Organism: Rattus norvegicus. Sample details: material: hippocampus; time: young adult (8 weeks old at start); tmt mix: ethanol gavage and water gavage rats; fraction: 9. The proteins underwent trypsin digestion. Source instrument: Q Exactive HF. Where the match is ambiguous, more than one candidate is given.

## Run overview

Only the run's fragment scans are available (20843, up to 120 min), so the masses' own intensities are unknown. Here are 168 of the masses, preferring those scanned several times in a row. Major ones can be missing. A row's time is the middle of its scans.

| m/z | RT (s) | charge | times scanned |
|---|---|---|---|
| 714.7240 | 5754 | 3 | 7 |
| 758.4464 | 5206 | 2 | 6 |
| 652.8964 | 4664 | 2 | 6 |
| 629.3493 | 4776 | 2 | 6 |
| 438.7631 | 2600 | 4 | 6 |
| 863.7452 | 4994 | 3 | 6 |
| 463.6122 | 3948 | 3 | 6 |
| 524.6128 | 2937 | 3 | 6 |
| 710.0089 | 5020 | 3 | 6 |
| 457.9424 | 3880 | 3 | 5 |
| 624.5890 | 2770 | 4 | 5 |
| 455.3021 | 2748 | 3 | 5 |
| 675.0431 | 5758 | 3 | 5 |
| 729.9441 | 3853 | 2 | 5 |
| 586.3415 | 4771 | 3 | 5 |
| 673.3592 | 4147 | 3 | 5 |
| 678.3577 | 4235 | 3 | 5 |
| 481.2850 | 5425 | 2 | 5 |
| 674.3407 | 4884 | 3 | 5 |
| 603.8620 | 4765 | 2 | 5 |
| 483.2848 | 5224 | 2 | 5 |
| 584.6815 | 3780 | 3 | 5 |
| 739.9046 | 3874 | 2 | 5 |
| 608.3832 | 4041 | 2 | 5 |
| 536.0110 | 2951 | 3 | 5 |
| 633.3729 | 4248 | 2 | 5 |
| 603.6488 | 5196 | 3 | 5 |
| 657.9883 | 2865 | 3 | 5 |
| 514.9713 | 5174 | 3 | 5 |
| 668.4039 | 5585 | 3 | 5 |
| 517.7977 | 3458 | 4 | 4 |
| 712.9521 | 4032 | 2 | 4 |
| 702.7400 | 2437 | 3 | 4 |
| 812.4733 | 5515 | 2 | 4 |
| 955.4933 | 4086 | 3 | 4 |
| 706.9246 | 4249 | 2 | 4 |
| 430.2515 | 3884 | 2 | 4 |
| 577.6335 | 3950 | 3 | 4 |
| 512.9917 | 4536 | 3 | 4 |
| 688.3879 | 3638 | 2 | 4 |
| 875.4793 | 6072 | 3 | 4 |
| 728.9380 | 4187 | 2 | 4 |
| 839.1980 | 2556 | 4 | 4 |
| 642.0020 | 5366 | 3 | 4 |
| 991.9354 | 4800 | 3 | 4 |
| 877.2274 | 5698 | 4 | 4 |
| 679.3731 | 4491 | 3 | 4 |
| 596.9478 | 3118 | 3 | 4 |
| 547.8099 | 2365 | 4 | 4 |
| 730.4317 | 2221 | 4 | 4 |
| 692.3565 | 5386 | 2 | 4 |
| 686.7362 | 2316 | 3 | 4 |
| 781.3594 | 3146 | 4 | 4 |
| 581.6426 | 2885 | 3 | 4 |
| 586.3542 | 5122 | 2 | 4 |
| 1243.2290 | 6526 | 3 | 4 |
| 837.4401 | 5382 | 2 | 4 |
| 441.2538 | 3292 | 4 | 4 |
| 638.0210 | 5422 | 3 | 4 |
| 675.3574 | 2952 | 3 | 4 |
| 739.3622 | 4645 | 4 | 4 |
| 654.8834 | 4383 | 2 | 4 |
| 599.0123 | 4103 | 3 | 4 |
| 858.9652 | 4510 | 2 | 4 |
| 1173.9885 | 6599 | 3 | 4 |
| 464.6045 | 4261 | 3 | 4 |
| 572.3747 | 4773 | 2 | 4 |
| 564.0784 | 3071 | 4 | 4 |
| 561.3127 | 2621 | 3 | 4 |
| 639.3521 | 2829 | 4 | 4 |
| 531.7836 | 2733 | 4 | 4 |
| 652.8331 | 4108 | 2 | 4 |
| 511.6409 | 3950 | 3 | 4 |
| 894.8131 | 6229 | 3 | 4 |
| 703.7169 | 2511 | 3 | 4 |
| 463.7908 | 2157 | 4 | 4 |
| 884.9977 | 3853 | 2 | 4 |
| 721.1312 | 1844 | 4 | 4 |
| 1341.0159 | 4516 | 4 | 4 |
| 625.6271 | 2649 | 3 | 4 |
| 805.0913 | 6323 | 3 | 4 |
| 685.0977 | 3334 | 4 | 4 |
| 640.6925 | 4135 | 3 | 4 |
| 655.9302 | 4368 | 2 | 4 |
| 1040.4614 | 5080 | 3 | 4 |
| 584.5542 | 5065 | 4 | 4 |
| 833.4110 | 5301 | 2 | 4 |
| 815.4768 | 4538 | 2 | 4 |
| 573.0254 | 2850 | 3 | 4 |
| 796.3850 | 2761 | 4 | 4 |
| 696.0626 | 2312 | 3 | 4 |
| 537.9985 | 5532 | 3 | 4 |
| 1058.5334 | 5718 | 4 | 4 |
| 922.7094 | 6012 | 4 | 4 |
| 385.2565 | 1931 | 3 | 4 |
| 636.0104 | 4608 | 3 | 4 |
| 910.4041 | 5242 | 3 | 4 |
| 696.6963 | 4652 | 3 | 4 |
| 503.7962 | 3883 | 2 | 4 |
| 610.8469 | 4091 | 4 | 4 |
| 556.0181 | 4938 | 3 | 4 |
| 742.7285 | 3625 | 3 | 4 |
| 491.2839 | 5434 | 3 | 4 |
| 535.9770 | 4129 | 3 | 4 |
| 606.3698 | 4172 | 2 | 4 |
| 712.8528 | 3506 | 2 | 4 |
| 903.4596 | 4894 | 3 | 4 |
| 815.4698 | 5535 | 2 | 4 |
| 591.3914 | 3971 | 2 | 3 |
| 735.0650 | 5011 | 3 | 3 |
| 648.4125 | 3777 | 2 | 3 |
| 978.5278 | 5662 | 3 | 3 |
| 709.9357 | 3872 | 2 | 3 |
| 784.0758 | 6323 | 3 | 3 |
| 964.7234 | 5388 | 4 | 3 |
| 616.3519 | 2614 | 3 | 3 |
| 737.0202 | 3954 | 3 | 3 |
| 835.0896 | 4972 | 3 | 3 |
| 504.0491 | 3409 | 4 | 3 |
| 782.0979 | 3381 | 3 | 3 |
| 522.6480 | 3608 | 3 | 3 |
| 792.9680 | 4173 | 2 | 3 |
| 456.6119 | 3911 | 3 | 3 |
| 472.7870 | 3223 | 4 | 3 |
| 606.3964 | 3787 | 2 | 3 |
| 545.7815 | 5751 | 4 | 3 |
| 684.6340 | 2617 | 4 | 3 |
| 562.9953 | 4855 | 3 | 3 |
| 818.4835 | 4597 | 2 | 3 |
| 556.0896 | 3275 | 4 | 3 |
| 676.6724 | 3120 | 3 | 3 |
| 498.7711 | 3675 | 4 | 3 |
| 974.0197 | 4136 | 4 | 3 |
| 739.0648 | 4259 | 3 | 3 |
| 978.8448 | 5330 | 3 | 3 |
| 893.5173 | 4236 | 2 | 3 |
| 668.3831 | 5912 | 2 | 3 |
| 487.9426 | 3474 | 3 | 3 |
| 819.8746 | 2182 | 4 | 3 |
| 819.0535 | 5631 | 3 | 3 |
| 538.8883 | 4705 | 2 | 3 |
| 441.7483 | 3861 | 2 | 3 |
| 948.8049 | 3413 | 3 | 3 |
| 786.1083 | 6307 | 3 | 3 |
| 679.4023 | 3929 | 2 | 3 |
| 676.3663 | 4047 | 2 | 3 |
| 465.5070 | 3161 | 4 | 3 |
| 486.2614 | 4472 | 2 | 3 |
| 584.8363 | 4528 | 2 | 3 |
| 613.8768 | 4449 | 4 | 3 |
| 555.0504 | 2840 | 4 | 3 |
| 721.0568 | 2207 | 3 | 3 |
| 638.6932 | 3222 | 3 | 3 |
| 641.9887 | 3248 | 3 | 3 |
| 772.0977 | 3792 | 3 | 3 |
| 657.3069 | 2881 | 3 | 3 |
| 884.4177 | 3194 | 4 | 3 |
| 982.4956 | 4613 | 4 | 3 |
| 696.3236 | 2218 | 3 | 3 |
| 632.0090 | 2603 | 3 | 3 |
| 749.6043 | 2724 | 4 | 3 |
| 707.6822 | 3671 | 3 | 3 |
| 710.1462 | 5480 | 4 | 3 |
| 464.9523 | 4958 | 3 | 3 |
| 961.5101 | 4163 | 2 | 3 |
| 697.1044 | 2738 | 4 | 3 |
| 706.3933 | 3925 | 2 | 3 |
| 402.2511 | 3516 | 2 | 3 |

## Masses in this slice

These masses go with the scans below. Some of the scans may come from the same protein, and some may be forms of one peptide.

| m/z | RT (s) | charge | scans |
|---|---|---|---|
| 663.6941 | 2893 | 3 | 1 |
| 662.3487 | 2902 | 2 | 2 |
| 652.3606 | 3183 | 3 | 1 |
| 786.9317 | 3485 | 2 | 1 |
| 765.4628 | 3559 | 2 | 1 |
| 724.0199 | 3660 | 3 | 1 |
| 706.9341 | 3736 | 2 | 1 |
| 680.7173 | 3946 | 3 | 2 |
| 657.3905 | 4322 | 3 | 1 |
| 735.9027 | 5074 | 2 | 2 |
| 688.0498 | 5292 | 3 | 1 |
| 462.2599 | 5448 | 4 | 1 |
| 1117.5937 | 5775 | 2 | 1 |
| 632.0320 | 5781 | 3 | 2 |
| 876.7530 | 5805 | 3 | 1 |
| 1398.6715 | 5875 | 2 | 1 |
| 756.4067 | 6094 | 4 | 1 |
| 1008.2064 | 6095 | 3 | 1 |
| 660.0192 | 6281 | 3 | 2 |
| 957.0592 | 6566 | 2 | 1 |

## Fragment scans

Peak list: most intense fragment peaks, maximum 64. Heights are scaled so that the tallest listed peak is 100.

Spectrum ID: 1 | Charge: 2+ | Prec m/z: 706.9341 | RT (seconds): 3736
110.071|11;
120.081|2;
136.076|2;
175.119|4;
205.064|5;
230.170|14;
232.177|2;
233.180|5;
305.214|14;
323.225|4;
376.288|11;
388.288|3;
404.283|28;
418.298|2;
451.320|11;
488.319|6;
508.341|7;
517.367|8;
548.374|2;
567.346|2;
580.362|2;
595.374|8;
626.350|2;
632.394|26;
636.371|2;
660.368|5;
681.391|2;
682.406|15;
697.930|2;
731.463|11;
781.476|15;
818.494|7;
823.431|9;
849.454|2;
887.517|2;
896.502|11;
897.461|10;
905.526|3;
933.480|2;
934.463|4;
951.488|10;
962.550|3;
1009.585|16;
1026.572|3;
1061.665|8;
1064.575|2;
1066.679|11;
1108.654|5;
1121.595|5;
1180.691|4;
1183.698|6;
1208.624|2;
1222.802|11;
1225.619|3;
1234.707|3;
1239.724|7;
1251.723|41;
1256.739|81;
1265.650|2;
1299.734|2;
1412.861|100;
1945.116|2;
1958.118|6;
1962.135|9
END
Possible sequences: {"(tmtpro)-VIDVSSGK(tmtpro)": "99%"}
From: Crystallin zeta like 1 (Cryzl1, Q5XI39)
Ions assigned: cleaved tag 305.214 | a1 376.288 | b1 404.283 | y1 451.320 | y2 508.341 | b2 517.367 | y3 595.374 | b3 632.394 | y4 682.406 | precursor-H2O²⁺ 697.930 | b4 731.463 | y5 781.476 | b5 818.494 | b6-H2O 887.517 | y6 896.502 | b6 905.526 | b7 962.550 | y7 1009.585 | precursor 1412.861

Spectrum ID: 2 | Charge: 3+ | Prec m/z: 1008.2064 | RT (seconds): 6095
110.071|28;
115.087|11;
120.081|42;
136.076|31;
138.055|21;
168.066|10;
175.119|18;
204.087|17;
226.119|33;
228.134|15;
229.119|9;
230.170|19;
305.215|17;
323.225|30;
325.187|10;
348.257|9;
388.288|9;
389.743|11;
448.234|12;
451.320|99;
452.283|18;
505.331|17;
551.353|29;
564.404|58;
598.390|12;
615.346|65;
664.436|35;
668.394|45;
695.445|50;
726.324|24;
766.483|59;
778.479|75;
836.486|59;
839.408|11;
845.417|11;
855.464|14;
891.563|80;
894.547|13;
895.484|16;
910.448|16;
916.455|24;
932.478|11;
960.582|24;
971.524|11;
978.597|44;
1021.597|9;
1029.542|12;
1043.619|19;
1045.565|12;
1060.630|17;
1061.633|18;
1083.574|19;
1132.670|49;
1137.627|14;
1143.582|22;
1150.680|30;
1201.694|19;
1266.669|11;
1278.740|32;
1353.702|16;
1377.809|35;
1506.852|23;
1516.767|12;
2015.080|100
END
Possible sequences: {"(tmtpro)-FVLNLSTAQVEYSEDQQAMLK(tmtpro)": "99%"}
From: Kinesin-like protein KIF1A (Kif1a, F1M4A4)
Ions assigned: Imm-F 120.081 | Imm-Y 136.076 | internal LN 228.134 | internal VE 229.119 | cleaved tag 305.215 | y1 451.320 | b1 452.283 | b2 551.353 | y2 564.404 | b3 664.436 | y3 695.445 | y4 766.483 | b4 778.479 | b5 891.563 | y5 894.547 | b6-H2O 960.582 | b6 978.597 | b7-H2O 1061.633 | b8-H2O 1132.670 | y7 1137.627 | b8 1150.680 | y8 1266.669 | b9 1278.740 | y9 1353.702 | b10 1377.809 | b11 1506.852 | y10 1516.767

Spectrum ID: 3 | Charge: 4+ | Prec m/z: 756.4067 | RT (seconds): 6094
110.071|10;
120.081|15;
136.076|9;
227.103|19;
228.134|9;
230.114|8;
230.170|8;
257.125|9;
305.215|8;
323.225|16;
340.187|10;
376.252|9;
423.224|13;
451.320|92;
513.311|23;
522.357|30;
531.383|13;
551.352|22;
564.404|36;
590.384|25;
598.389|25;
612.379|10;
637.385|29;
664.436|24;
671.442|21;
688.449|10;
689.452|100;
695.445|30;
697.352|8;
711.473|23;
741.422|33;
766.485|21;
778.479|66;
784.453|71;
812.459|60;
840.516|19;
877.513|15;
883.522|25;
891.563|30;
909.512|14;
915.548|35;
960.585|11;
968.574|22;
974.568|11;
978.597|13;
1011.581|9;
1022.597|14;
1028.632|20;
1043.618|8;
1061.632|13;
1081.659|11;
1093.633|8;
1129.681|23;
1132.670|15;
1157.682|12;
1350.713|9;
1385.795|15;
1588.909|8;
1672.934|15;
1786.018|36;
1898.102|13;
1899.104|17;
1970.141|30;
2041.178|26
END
Same neutral mass as scan 2, in a different charge state and at about the same time. The peaks in common include that scan's b3, b4, b5, b6, y1, y2, y3 and y4.
Possible sequences: {"(tmtpro)-FVLNLSTAQVEYSEDQQAMLK(tmtpro)": "99%"}
From: Kinesin-like protein KIF1A (Kif1a, F1M4A4)
Ions assigned: Imm-F 120.081 | Imm-Y 136.076 | cleaved tag 305.215 | y1 451.320 | b2 551.352 | y2 564.404 | b3 664.436 | y3 695.445 | y4 766.485 | b4 778.479 | y5-NH3 877.513 | b5 891.563 | b6-H2O 960.585 | b6 978.597 | y6 1022.597 | b7-H2O 1061.632 | b8-H2O 1132.670
Apparently also in the isolation window: (tmtpro)-ALTVPELTQQVFDAK(tmtpro), charge 3, m/z 756.77; its peaks: y2 522.357 | b3 590.384 | y3 637.385 | b4 689.452 | y4 784.453 | y5 883.522 | b6 915.548 | y6 1011.581 | b7 1028.632 | b8 1129.681 | b10 1385.795

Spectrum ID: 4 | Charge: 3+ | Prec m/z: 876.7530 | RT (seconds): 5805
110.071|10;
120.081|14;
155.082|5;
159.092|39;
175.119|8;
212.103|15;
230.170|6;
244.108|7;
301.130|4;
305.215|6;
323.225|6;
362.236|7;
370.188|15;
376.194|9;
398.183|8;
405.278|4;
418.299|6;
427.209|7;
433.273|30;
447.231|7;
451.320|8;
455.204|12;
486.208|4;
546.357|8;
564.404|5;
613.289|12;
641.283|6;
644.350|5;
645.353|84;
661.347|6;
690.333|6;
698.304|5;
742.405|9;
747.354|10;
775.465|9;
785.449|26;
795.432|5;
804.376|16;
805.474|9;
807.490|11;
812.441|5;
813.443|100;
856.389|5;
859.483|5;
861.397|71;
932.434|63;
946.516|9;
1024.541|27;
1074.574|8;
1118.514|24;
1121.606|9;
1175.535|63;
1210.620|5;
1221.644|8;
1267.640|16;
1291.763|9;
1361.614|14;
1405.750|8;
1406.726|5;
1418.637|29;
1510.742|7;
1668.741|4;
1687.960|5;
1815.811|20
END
Possible sequences: {"(tmtpro)-GAPDPAPGGWGWGWAGGGGWAGGSR": "99%"}
From: Hyaluronan and proteoglycan link protein 4 (Hapln4, A0ABK0LGA2)
Ions assigned: internal PG 155.082 | Imm-W 159.092 | y1 175.119 | internal PGG 212.103 | internal GW 244.108 | internal GGW 301.130 | cleaved tag 305.215 | b1 362.236 | y4 376.194 | internal PGGW 398.183 | a2 405.278 | b2 433.273 | y5 447.231 | internal PGGWG 455.204 | internal PGGWGW 641.283 | b4 645.353 | y7 690.333 | b5 742.405 | y8 747.354 | a6 785.449 | b6-H2O 795.432 | y9 804.376 | b6 813.443 | y10 861.397 | y11 932.434 | b9 1024.541 | y12 1118.514 | y13 1175.535 | b10 1210.620 | b11 1267.640 | y14 1361.614 | y15 1418.637 | b13 1510.742 | y19 1815.811

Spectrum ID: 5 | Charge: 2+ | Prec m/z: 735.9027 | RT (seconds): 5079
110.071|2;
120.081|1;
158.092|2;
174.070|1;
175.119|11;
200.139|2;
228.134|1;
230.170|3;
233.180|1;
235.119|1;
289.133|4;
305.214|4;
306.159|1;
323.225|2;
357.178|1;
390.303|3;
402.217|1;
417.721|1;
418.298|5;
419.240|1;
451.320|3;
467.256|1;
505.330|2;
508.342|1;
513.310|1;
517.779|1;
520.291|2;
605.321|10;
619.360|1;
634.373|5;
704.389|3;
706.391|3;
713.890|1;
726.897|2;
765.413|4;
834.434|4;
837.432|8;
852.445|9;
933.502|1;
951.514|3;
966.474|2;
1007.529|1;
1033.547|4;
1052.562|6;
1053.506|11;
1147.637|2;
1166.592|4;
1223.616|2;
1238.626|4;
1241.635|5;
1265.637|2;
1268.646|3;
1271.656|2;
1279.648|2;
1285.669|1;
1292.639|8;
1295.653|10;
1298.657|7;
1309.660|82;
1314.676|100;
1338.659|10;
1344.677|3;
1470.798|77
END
Possible sequences: {"(tmtpro)-LSEMSVTLMR": "99%"}
From: Kinesin-like protein KIF1A (Kif1a, F1M4A4)
Ions assigned: y1-NH3 158.092 | y1 175.119 | y2-NH3 289.133 | cleaved tag 305.214 | y2 306.159 | a1 390.303 | y3-NH3 402.217 | b1 418.298 | y3 419.240 | b2 505.330 | y4 520.291 | y5 619.360 | b3 634.373 | y6 706.391 | precursor-H2O²⁺ 726.897 | b4 765.413 | b5-H2O 834.434 | y7 837.432 | b5 852.445 | b6-H2O 933.502 | b6 951.514 | y8 966.474 | b7 1052.562 | y9 1053.506 | b8-H2O 1147.637 | precursor 1470.798

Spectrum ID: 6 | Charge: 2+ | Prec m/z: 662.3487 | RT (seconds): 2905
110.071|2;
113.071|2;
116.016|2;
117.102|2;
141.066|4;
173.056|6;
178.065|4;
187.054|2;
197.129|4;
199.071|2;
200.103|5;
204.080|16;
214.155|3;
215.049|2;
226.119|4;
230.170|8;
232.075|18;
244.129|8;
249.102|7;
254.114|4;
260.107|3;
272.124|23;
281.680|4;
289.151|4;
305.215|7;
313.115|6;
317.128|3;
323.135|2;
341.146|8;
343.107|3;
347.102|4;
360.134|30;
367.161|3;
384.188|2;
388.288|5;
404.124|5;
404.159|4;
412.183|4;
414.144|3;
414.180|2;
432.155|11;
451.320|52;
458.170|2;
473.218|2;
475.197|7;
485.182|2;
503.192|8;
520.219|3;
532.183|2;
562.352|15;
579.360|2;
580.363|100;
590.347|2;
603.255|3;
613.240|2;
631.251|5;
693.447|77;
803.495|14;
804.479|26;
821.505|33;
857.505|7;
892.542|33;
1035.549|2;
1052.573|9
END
Possible sequences: {"DGVC(cam)AQIEK(tmtpro)": "99%"}
From: CaM kinase-like vesicle-associated protein (Camkv, Q63092)
Ions assigned: b2 173.056 | internal AQ 200.103 | internal C(cam)A-CO 204.080 | internal C(cam)A 232.075 | a3 244.129 | b3-H2O 254.114 | internal VC(cam) 260.107 | b3 272.124 | cleaved tag 305.215 | internal GVC(cam) 317.128 | internal C(cam)AQ 360.134 | a4 404.159 | b4-H2O 414.144 | b4 432.155 | y1 451.320 | internal C(cam)AQI 473.218 | a5 475.197 | b5-H2O 485.182 | b5 503.192 | y2-H2O 562.352 | y2 580.363 | a6 603.255 | b6-H2O 613.240 | b6 631.251 | y3 693.447 | y4-H2O 803.495 | y4-NH3 804.479 | y4 821.505 | y5 892.542 | y6-NH3 1035.549 | y6 1052.573

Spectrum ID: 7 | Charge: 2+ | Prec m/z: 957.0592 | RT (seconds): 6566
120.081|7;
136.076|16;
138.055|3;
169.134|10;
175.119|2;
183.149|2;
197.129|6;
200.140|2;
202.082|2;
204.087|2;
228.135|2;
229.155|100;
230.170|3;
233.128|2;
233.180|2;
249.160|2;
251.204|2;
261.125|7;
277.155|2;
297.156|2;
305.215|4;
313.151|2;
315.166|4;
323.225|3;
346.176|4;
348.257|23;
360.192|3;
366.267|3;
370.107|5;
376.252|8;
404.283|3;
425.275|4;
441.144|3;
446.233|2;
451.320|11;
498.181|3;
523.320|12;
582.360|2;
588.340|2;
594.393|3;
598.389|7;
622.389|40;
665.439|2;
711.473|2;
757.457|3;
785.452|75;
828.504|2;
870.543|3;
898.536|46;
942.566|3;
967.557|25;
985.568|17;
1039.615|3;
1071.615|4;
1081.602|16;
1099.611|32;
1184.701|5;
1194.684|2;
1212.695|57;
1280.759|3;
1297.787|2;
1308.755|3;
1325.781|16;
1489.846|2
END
Possible sequences: {"(tmtpro)-AFVYLSNLLYPVPL": "99%"}
From: Kinesin-like protein KIF1A (Kif1a, F1M4A4) (or a close relative)
Ions assigned: Imm-F 120.081 | Imm-Y 136.076 | internal PV-CO 169.134 | internal PV 197.129 | internal NL-CO 200.140 | internal SN 202.082 | internal NL 228.135 | y2 229.155 | internal YP-CO 233.128 | internal YL-CO 249.160 | internal YP 261.125 | internal YL 277.155 | internal LSN-H2O 297.156 | cleaved tag 305.215 | internal LSN 315.166 | a1 348.257 | internal YPV 360.192 | b1 376.252 | y4 425.275 | b2 523.320 | y5 588.340 | a3 594.393 | b3 622.389 | a4 757.457 | b4 785.452 | a5 870.543 | b5 898.536 | b6-H2O 967.557 | b6 985.568 | a7 1071.615 | b7-H2O 1081.602 | b7 1099.611 | a8 1184.701 | b8-H2O 1194.684 | b8 1212.695 | a9 1297.787 | b9-NH3 1308.755 | b9 1325.781

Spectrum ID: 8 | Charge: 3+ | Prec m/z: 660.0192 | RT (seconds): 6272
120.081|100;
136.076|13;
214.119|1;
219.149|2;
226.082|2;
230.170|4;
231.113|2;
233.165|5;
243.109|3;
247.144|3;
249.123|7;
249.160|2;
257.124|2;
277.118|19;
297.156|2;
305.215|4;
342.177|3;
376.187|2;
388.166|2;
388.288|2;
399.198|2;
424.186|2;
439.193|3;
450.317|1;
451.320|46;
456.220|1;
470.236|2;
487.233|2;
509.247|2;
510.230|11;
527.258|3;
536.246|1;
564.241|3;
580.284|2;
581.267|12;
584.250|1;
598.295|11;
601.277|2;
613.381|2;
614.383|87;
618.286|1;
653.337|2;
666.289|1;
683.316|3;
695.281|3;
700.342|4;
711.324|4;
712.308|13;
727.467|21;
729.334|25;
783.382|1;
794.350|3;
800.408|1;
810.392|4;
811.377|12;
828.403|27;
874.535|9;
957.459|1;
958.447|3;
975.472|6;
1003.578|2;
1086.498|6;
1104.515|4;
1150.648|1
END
Possible sequences: {"QNVNAAMVFEFLYK(tmtpro)": "99%"}
From: AP-2 complex subunit mu (Ap2m1, P84092)
Ions assigned: Imm-F 120.081 | Imm-Y 136.076 | internal NV 214.119 | internal VF-CO 219.149 | b2-NH3 226.082 | b2 243.109 | internal VF 247.144 | internal FE-CO 249.123 | internal NAA 257.124 | internal FE 277.118 | cleaved tag 305.215 | b3 342.177 | internal VFE 376.187 | internal NAAM 388.166 | internal NVNA 399.198 | internal FEF 424.186 | b4-NH3 439.193 | y1 451.320 | b4 456.220 | b5-H2O 509.247 | b5-NH3 510.230 | b5 527.258 | b6-H2O 580.284 | b6-NH3 581.267 | b6 598.295 | y2 614.383 | b7-H2O 711.324 | b7-NH3 712.308 | y3 727.467 | b7 729.334 | a8 800.408 | b8-H2O 810.392 | b8-NH3 811.377 | b8 828.403 | y4 874.535 | b9-H2O 957.459 | b9-NH3 958.447 | b9 975.472 | y5 1003.578 | b10-H2O 1086.498 | b10 1104.515 | y6 1150.648

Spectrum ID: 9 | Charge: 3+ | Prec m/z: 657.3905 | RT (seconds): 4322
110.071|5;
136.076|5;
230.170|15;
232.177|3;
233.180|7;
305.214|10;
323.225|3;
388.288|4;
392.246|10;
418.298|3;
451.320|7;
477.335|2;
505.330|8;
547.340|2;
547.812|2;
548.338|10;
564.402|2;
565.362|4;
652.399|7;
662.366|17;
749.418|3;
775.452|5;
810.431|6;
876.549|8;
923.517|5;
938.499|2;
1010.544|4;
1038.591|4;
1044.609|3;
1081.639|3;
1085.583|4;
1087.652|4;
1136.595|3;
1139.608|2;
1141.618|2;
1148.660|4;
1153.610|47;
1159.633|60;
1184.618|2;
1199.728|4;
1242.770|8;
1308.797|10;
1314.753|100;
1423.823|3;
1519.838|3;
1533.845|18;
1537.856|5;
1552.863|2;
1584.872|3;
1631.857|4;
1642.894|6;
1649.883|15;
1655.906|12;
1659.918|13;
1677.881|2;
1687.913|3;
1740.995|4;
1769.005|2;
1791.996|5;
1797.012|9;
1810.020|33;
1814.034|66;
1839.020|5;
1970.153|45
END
Possible sequences: {"(tmtpro)-LEDIYRPTINK(tmtpro)": "90%"}
From: WD repeat-containing protein 91 (Wdr91, B2RYI0)
Ions assigned: Imm-Y 136.076 | cleaved tag 305.214 | b1 418.298 | y1 451.320 | b2 547.340 | b6²⁺ 547.812 | y2-NH3 548.338 | y2 565.362 | b3 662.366 | b4 775.452 | y5 876.549 | y8 1308.797 | y9 1423.823 | b10 1519.838 | y10 1552.863 | precursor 1970.153

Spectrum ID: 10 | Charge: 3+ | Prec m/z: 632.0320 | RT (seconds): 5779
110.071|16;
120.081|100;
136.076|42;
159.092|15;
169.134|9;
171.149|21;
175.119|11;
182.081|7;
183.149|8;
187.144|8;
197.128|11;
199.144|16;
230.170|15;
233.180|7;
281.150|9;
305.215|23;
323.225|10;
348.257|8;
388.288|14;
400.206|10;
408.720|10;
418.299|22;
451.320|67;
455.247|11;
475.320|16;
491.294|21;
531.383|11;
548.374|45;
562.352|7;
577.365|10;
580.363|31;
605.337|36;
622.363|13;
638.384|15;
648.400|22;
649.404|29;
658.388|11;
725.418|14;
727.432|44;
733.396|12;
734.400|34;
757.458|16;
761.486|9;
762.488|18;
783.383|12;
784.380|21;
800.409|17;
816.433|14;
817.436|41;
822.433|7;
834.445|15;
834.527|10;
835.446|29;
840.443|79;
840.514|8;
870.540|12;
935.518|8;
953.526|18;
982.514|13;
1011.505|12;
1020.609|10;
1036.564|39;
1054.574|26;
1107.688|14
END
Possible sequences: {"(tmtpro)-LGYSDITIFEK(tmtpro)": "99%"}
From: Dihydropyrimidine dehydrogenase [NADP(+)] (Dpyd, O89000)
Ions assigned: Imm-F 120.081 | Imm-Y 136.076 | cleaved tag 305.215 | b1 418.299 | y1 451.320 | b2 475.320 | y2-H2O 562.352 | y2 580.363 | b3 638.384 | b4 725.418 | y3 727.432 | b5-H2O 822.433 | b5 840.443 | y4 840.514 | b6-H2O 935.518 | b6 953.526 | b7-H2O 1036.564 | b7 1054.574

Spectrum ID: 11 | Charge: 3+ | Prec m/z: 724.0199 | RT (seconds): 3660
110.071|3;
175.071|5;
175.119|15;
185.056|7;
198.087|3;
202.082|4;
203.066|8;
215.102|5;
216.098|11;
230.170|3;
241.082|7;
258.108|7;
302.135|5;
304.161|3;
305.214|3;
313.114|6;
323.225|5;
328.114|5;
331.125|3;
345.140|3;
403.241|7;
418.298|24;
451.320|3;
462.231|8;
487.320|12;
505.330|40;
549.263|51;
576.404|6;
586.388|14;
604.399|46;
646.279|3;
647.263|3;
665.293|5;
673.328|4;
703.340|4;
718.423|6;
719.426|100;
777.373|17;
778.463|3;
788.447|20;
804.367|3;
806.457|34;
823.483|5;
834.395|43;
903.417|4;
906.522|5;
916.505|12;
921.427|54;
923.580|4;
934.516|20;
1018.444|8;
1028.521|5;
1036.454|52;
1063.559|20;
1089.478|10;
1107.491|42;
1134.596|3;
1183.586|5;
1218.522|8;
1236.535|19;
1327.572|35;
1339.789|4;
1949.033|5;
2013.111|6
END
Possible sequences: {"(tmtpro)-LSVDSQEADSGLDSGTER": "99%"}
From: Rho guanine nucleotide exchange factor 11 (Arhgef11, Q9ES67)
Ions assigned: internal DS-CO 175.071 | y1 175.119 | internal DS-H2O 185.056 | internal SQ-H2O 198.087 | internal DS 203.066 | internal VD 215.102 | internal SQ 216.098 | internal QE 258.108 | internal SVD 302.135 | y2 304.161 | cleaved tag 305.214 | internal DSQ-H2O 313.114 | internal DSQ 331.125 | internal SQE 345.140 | b1 418.298 | y4 462.231 | b2-H2O 487.320 | b2 505.330 | y5 549.263 | a3 576.404 | b3-H2O 586.388 | b3 604.399 | y6-H2O 646.279 | y6-NH3 647.263 | b4 719.426 | y7 777.373 | a5 778.463 | b5-H2O 788.447 | b5 806.457 | y8 834.395 | y9-H2O 903.417 | a6 906.522 | b6-H2O 916.505 | y9 921.427 | b6 934.516 | y10-H2O 1018.444 | y10 1036.454 | b7 1063.559 | y11-H2O 1089.478 | y11 1107.491 | b8 1134.596 | y12-H2O 1218.522 | y12 1236.535

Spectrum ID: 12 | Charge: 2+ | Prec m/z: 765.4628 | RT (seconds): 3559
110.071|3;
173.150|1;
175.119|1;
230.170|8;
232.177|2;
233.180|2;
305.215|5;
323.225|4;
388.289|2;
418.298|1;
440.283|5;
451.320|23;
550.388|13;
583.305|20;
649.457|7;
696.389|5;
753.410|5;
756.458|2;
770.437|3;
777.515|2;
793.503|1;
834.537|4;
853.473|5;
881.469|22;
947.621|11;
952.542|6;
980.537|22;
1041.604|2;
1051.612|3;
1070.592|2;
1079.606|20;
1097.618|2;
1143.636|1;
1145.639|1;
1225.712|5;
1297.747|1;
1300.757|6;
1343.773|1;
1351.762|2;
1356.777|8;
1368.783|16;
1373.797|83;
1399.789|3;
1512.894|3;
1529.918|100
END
Possible sequences: {"(tmtpro)-YDLGQVVK(tmtpro)": "99%"}
From: CaM kinase-like vesicle-associated protein (Camkv, Q63092)
Ions assigned: cleaved tag 305.215 | a1 440.283 | y1 451.320 | y2 550.388 | b2 583.305 | y3 649.457 | b3 696.389 | b4 753.410 | precursor-H2O²⁺ 756.458 | y4 777.515 | y5 834.537 | a5 853.473 | b5 881.469 | y6 947.621 | a6 952.542 | b6 980.537 | a7 1051.612 | b7 1079.606 | precursor 1529.918

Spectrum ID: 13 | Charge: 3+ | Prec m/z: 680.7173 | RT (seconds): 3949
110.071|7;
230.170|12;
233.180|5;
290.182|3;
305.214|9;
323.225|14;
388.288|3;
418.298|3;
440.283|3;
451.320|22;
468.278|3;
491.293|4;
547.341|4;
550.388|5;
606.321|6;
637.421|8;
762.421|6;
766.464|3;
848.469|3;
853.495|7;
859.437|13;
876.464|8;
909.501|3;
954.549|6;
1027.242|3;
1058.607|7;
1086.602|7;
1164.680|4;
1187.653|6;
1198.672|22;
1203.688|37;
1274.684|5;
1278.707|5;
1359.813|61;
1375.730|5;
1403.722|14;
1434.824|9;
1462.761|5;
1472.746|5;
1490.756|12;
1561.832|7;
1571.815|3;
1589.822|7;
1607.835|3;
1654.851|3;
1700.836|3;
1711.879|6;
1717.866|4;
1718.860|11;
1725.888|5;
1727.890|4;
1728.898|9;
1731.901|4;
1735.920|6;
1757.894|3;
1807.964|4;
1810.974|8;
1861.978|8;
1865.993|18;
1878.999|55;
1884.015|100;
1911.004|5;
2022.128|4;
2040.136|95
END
Possible sequences: {"(tmtpro)-WDRNPLTSESVK(tmtpro)": "99%"}
From: Phosphoglucomutase 2 (Pgm2, F7FLB2)
Ions assigned: cleaved tag 305.214 | y1 451.320 | b1 491.293 | y2 550.388 | b2 606.321 | y3 637.421 | b3 762.421 | y4 766.464 | a4 848.469 | y5 853.495 | b4-NH3 859.437 | b4 876.464 | y6 954.549 | a6 1058.607 | b6 1086.602 | y8 1164.680 | b7 1187.653 | b8 1274.684 | a9 1375.730 | b9 1403.722 | y10 1434.824 | a10 1462.761 | b10-H2O 1472.746 | b10 1490.756 | a11 1561.832 | b11-H2O 1571.815 | b11 1589.822 | precursor 2040.136

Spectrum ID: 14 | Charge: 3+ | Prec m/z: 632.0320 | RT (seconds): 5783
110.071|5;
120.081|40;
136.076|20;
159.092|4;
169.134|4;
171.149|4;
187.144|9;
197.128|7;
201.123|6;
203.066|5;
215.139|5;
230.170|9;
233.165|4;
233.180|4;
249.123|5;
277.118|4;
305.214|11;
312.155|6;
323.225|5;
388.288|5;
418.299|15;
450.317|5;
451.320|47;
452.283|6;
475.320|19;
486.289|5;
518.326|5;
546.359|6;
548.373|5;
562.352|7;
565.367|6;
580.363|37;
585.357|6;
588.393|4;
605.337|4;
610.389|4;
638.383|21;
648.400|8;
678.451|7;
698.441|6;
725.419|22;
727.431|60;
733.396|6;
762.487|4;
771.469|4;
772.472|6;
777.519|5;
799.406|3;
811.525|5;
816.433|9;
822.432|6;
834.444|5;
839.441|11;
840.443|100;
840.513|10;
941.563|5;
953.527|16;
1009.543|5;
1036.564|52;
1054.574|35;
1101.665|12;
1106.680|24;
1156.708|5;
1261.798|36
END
Same precursor as scan 10 and at about the same time. The peaks in common include that scan's b4, b5, b6, b7, y1, y2, y3 and y4.
Possible sequences: {"(tmtpro)-LGYSDITIFEK(tmtpro)": "99%"}
From: Dihydropyrimidine dehydrogenase [NADP(+)] (Dpyd, O89000)
Ions assigned: Imm-F 120.081 | Imm-Y 136.076 | internal IT-CO 187.144 | internal IT-H2O 197.128 | internal SD 203.066 | internal IT 215.139 | internal FE-CO 249.123 | internal FE 277.118 | cleaved tag 305.214 | b1 418.299 | y1 451.320 | b2 475.320 | y2-H2O 562.352 | y2 580.363 | a3 610.389 | b3 638.383 | b4 725.419 | y3 727.431 | b5-H2O 822.432 | b5 840.443 | y4 840.513 | y5 941.563 | b6 953.527 | b7-H2O 1036.564 | b7 1054.574

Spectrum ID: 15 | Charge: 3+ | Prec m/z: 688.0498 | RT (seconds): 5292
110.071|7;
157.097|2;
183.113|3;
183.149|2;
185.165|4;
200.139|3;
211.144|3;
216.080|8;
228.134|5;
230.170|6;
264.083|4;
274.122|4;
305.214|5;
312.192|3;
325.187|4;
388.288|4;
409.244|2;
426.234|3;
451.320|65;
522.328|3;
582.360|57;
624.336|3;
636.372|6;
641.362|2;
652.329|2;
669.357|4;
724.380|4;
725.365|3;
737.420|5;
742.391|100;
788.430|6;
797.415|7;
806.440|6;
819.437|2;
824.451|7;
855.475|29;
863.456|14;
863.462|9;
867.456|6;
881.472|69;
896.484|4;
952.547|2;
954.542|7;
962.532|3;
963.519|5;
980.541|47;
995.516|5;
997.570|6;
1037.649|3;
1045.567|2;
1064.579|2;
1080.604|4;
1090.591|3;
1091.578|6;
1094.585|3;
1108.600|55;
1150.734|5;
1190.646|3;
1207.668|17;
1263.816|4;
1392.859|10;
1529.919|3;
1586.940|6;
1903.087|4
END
Possible sequences: {"IPTPLNTSGVQVIC(cam)MK(tmtpro)": "98%"}
From: AP-2 complex subunit mu (Ap2m1, P84092)
Ions assigned: internal GV 157.097 | a2 183.149 | internal LN-CO 200.139 | b2 211.144 | internal LN 228.134 | internal IC(cam) 274.122 | cleaved tag 305.214 | b3 312.192 | internal PLN 325.187 | b4 409.244 | internal TPLN 426.234 | y1 451.320 | b5 522.328 | y2 582.360 | internal PTPLNT 624.336 | b6 636.372 | y3-H2O 724.380 | y3-NH3 725.365 | b7 737.420 | y3 742.391 | b8-H2O 806.440 | b8 824.451 | y4 855.475 | b9-H2O 863.462 | b9 881.472 | a10 952.547 | y5 954.542 | b10-H2O 962.532 | b10-NH3 963.519 | b10 980.541 | a11 1080.604 | b11-H2O 1090.591 | b11-NH3 1091.578 | b11 1108.600 | b12-NH3 1190.646 | b12 1207.668

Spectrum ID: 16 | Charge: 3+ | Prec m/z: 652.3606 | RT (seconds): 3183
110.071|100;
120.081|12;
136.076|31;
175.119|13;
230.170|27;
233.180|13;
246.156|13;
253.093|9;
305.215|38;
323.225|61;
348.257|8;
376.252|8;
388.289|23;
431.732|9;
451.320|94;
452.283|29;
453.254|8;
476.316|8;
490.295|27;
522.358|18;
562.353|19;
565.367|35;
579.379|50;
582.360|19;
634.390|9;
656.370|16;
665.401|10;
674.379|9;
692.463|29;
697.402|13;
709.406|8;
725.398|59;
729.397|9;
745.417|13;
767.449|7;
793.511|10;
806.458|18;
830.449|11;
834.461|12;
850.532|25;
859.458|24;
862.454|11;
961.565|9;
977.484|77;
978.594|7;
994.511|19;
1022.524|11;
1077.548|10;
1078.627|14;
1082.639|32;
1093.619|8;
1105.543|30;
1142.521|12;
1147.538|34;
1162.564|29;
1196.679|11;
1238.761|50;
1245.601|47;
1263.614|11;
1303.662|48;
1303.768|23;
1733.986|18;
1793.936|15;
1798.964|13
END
Possible sequences: {"(tmtpro)-FIC(cam)HDQGTIQK(tmtpro)": "99%"}
From: Phosphoglucomutase 2 (Pgm2, F7FLB2)
Ions assigned: Imm-H 110.071 | Imm-F 120.081 | internal HD 253.093 | cleaved tag 305.215 | b4²⁺ 431.732 | y1 451.320 | b1 452.283 | y2-NH3 562.353 | b2 565.367 | y2 579.379 | y3 692.463 | a3 697.402 | b3 725.398 | y4 793.511 | a4 834.461 | y5 850.532 | b4 862.454 | y6-NH3 961.565 | b5 977.484 | y6 978.594 | a6 1077.548 | y7 1093.619 | b6 1105.543 | b7 1162.564 | b8-H2O 1245.601 | b8 1263.614

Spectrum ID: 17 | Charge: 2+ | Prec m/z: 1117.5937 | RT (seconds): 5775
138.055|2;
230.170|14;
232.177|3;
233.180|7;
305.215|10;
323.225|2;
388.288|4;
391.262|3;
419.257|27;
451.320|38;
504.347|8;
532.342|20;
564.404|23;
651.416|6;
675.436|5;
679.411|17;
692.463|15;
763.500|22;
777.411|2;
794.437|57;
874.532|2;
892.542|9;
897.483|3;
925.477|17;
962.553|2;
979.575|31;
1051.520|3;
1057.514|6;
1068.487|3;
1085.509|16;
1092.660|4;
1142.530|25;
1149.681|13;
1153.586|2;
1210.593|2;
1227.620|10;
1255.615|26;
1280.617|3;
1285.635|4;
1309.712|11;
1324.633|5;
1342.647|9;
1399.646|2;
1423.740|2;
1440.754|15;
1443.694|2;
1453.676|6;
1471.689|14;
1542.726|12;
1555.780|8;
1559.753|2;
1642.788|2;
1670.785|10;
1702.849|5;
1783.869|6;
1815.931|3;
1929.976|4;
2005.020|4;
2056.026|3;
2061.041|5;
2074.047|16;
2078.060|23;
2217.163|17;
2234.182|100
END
Possible sequences: {"(tmtpro)-NLFDMC(cam)GISEAQLK(tmtpro)": "99%"}
From: Actin nucleation-promoting factor WASL (Wasl, O08816)
Ions assigned: cleaved tag 305.215 | a1 391.262 | b1 419.257 | y1 451.320 | a2 504.347 | b2 532.342 | y2 564.404 | a3 651.416 | y3-NH3 675.436 | b3 679.411 | y3 692.463 | y4 763.500 | b4-NH3 777.411 | b4 794.437 | y5-H2O 874.532 | y5 892.542 | a5 897.483 | b5 925.477 | y6-NH3 962.553 | y6 979.575 | a6 1057.514 | b6-NH3 1068.487 | b6 1085.509 | y7 1092.660 | b7 1142.530 | y8 1149.681 | a8 1227.620 | b8 1255.615 | y9 1309.712 | b9-H2O 1324.633 | b9 1342.647 | y10 1440.754 | a10 1443.694 | b10-H2O 1453.676 | b10 1471.689 | b11 1542.726 | y11 1555.780 | a12 1642.788 | b12 1670.785 | y12 1702.849 | b13 1783.869 | y13 1815.931 | precursor 2234.182

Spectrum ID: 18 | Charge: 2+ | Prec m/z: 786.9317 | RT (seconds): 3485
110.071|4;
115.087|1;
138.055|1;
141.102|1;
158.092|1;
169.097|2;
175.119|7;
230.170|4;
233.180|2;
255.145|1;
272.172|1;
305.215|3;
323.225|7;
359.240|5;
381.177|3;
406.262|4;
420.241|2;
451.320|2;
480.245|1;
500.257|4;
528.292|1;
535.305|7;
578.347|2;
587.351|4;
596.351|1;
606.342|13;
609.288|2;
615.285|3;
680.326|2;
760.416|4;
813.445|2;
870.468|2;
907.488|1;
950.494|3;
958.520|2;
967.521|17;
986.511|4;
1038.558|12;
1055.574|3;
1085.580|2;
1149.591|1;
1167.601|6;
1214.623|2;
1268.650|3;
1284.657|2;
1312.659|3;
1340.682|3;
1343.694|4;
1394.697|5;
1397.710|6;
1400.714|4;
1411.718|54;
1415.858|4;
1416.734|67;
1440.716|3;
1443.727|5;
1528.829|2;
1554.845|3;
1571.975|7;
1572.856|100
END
Possible sequences: {"(tmtpro)-TEAPGPEVEALR": "99%"}
From: Nuclear mitotic apparatus protein 1 (Numa1, F1LW91)
Ions assigned: y1-NH3 158.092 | y1 175.119 | cleaved tag 305.215 | y3 359.240 | internal PGPE 381.177 | b1 406.262 | internal PGPEV 480.245 | b2 535.305 | a3 578.347 | y5 587.351 | b3 606.342 | internal PGPEVE 609.288 | b5 760.416 | y7 813.445 | y8 870.468 | y9-NH3 950.494 | a7 958.520 | y9 967.521 | b7 986.511 | y10 1038.558 | b8 1085.580 | y11-H2O 1149.591 | y11 1167.601 | b9 1214.623 | precursor 1572.856

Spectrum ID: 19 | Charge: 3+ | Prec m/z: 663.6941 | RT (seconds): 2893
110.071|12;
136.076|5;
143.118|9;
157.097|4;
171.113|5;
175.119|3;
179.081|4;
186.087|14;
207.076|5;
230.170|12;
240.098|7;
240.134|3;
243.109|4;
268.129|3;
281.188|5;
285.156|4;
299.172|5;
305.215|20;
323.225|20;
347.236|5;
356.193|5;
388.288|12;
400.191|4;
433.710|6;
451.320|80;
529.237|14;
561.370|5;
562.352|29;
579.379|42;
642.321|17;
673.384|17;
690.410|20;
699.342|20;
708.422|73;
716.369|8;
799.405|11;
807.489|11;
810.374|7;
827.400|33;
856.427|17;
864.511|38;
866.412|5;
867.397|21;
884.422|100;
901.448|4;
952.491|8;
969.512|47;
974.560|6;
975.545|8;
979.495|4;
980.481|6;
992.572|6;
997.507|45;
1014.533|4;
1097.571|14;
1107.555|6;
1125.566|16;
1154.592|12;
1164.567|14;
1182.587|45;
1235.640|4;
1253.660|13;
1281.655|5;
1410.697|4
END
Possible sequences: {"QRDELGQGLQGVEQK(tmtpro)": "99%"}
From: Cytoskeleton-associated protein 4 (Ckap4, D3ZH41)
Ions assigned: internal LG-CO 143.118 | internal GV 157.097 | internal LG 171.113 | internal GQ 186.087 | internal GQG 243.109 | internal QGV 285.156 | internal LGQ 299.172 | cleaved tag 305.215 | internal LGQG 356.193 | b3 400.191 | b8-H2O²⁺ 433.710 | y1 451.320 | b4 529.237 | y2-H2O 561.370 | y2-NH3 562.352 | y2 579.379 | b5 642.321 | y3-H2O 690.410 | b6 699.342 | y3 708.422 | a7 799.405 | y4 807.489 | b7-NH3 810.374 | b7 827.400 | a8 856.427 | y5 864.511 | b8-H2O 866.412 | b8-NH3 867.397 | b8 884.422 | a9 969.512 | y6-H2O 974.560 | y6-NH3 975.545 | b9-H2O 979.495 | b9-NH3 980.481 | y6 992.572 | b9 997.507 | a10 1097.571 | b10-H2O 1107.555 | b10 1125.566 | a11 1154.592 | b11-H2O 1164.567 | b11 1182.587 | a12 1253.660 | b12 1281.655 | b13 1410.697

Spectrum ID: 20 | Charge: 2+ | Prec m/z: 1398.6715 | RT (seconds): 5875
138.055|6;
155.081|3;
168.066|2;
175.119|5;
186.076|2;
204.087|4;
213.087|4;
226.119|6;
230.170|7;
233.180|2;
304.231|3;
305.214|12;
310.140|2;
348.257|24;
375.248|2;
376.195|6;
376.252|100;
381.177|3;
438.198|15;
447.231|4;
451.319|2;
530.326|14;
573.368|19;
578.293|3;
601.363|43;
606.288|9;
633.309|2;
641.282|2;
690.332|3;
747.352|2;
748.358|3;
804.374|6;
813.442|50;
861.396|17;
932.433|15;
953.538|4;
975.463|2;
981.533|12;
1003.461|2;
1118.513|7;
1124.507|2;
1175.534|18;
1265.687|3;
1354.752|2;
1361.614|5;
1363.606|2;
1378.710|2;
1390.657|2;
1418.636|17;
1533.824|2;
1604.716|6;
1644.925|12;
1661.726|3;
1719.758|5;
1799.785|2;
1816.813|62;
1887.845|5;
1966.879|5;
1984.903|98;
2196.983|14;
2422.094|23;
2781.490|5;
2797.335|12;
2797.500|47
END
Compared with scan 4, this peptide measures about 168.09 Da heavier. Shared peaks include that scan's y8, y9, y10, y11, y12, y13, y14 and y15. Shifted by that mass: that scan's b1 to 530.326 (b3 here), b2 to 601.363 (b4 here), b4 to 813.442 (b6 here), b6 to 981.533 (b8 here), b10 to 1378.710 (b12 here).
Possible sequences: {"(tmtpro)-APGAPDPAPGGWGWGWAGGGGWAGGSR": "99%"}
From: Hyaluronan and proteoglycan link protein 4 (Hapln4, A0ABK0LGA2)
Ions assigned: internal PG 155.081 | y1 175.119 | internal PD 213.087 | internal PGA 226.119 | cleaved tag 305.214 | internal PDP 310.140 | a1 348.257 | y4 376.195 | b1 376.252 | internal APDP 381.177 | internal PGAPD 438.198 | y5 447.231 | b3 530.326 | a4 573.368 | b4 601.363 | y6 633.309 | internal PGGWGW 641.282 | y7 690.332 | y8 747.352 | y9 804.374 | b6 813.442 | y10 861.396 | y11 932.433 | a8 953.538 | b8 981.533 | y12 1118.513 | y13 1175.534 | y14 1361.614 | b12 1378.710 | y15 1418.636 | y16 1604.716 | y17 1661.726 | y21-NH3 1966.879

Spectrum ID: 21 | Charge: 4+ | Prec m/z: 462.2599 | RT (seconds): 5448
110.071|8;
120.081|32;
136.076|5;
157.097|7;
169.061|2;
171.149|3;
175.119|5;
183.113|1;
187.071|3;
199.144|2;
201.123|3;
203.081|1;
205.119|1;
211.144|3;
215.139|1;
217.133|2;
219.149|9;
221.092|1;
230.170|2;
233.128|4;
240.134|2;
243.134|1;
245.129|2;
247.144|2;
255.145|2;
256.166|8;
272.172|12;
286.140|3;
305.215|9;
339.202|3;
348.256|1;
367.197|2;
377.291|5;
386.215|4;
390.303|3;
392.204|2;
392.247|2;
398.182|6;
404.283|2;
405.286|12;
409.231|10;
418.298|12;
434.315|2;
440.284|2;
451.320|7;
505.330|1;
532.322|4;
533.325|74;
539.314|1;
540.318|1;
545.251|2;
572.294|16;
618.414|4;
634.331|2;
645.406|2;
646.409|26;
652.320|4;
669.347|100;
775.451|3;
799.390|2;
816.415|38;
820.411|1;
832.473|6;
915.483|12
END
Possible sequences: {"(tmtpro)-LDLEGVVFPYHPR": "99%"}
From: Hyaluronan and proteoglycan link protein 4 (Hapln4, A0ABK0LGA2)
Ions assigned: Imm-H 110.071 | Imm-F 120.081 | Imm-Y 136.076 | internal GV 157.097 | internal EG-H2O 169.061 | internal VV-CO 171.149 | y1 175.119 | internal EG 187.071 | internal VV 199.144 | y3²⁺ 205.119 | internal LE-CO 215.139 | internal FP-CO 217.133 | internal VF-CO 219.149 | internal LE 243.134 | internal FP 245.129 | internal VF 247.144 | y2-NH3 255.145 | internal GVV 256.166 | y2 272.172 | internal EGV 286.140 | cleaved tag 305.215 | a1 390.303 | y3-NH3 392.204 | internal PYH 398.182 | y3 409.231 | b1 418.298 | a2 505.330 | b2 533.325 | internal FPYH 545.251 | y4 572.294 | a3 618.414 | b3 646.409 | y5-NH3 652.320 | y5 669.347 | b4 775.451 | y6-NH3 799.390 | y6 816.415 | b5 832.473 | y7 915.483

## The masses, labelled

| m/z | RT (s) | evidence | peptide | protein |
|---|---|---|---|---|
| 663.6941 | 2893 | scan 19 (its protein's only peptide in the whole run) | QRDELGQGLQGVEQK(tmtpro) | Ckap4 (rests on one peptide) |
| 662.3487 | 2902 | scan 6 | DGVC(cam)AQIEK(tmtpro) | Camkv |
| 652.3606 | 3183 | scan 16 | (tmtpro)-FIC(cam)HDQGTIQK(tmtpro) | Pgm2 |
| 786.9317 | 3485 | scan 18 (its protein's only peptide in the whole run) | (tmtpro)-TEAPGPEVEALR | Numa1 (rests on one peptide) |
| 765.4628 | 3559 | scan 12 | (tmtpro)-YDLGQVVK(tmtpro) | Camkv |
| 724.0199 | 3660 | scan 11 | (tmtpro)-LSVDSQEADSGLDSGTER | Arhgef11 |
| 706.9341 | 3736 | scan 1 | (tmtpro)-VIDVSSGK(tmtpro) | Cryzl1 |
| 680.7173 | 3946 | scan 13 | (tmtpro)-WDRNPLTSESVK(tmtpro) | Pgm2 |
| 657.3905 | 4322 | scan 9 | (tmtpro)-LEDIYRPTINK(tmtpro) | Wdr91 |
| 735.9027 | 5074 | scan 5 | (tmtpro)-LSEMSVTLMR | Kif1a |
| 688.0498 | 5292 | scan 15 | IPTPLNTSGVQVIC(cam)MK(tmtpro) | Ap2m1 |
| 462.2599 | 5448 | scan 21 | (tmtpro)-LDLEGVVFPYHPR | Hapln4 |
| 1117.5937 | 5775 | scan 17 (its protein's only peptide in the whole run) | (tmtpro)-NLFDMC(cam)GISEAQLK(tmtpro) | Wasl (rests on one peptide) |
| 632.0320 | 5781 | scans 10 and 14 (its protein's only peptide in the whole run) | (tmtpro)-LGYSDITIFEK(tmtpro) | Dpyd (rests on one peptide) |
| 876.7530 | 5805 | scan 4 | (tmtpro)-GAPDPAPGGWGWGWAGGGGWAGGSR | Hapln4 |
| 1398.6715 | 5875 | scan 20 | (tmtpro)-APGAPDPAPGGWGWGWAGGGGWAGGSR | Hapln4 |
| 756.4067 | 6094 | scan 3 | (tmtpro)-FVLNLSTAQVEYSEDQQAMLK(tmtpro) | Kif1a |
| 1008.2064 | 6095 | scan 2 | (tmtpro)-FVLNLSTAQVEYSEDQQAMLK(tmtpro) | Kif1a |
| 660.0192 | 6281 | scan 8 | QNVNAAMVFEFLYK(tmtpro) | Ap2m1 |
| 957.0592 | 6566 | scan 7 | (tmtpro)-AFVYLSNLLYPVPL | Kif1a (or a close relative) |

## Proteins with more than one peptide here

- Scans 2, 3, 5 and 7: 3 peptides of Kinesin-like protein KIF1A (Kif1a, F1M4A4). These scans cover residues 862-875, 1498-1507 and 1634-1654 of its 1707 residues. 1 of the peptides could also come from a close relative.
- Scans 4, 20 and 21: 3 peptides of Hyaluronan and proteoglycan link protein 4 (Hapln4, A0ABK0LGA2). These scans cover residues 268-280 and 473-499 of its 509 residues.
- Scans 6 and 12: 2 peptides of CaM kinase-like vesicle-associated protein (Camkv, Q63092). These scans cover residues 24-31 and 298-306 of its 504 residues.
- Scans 8 and 15: 2 peptides of AP-2 complex subunit mu (Ap2m1, P84092). These scans cover residues 71-84 and 324-339 of its 435 residues.
- Scans 13 and 16: 2 peptides of Phosphoglucomutase 2 (Pgm2, F7FLB2). These scans cover residues 56-67 and 513-523 of its 643 residues.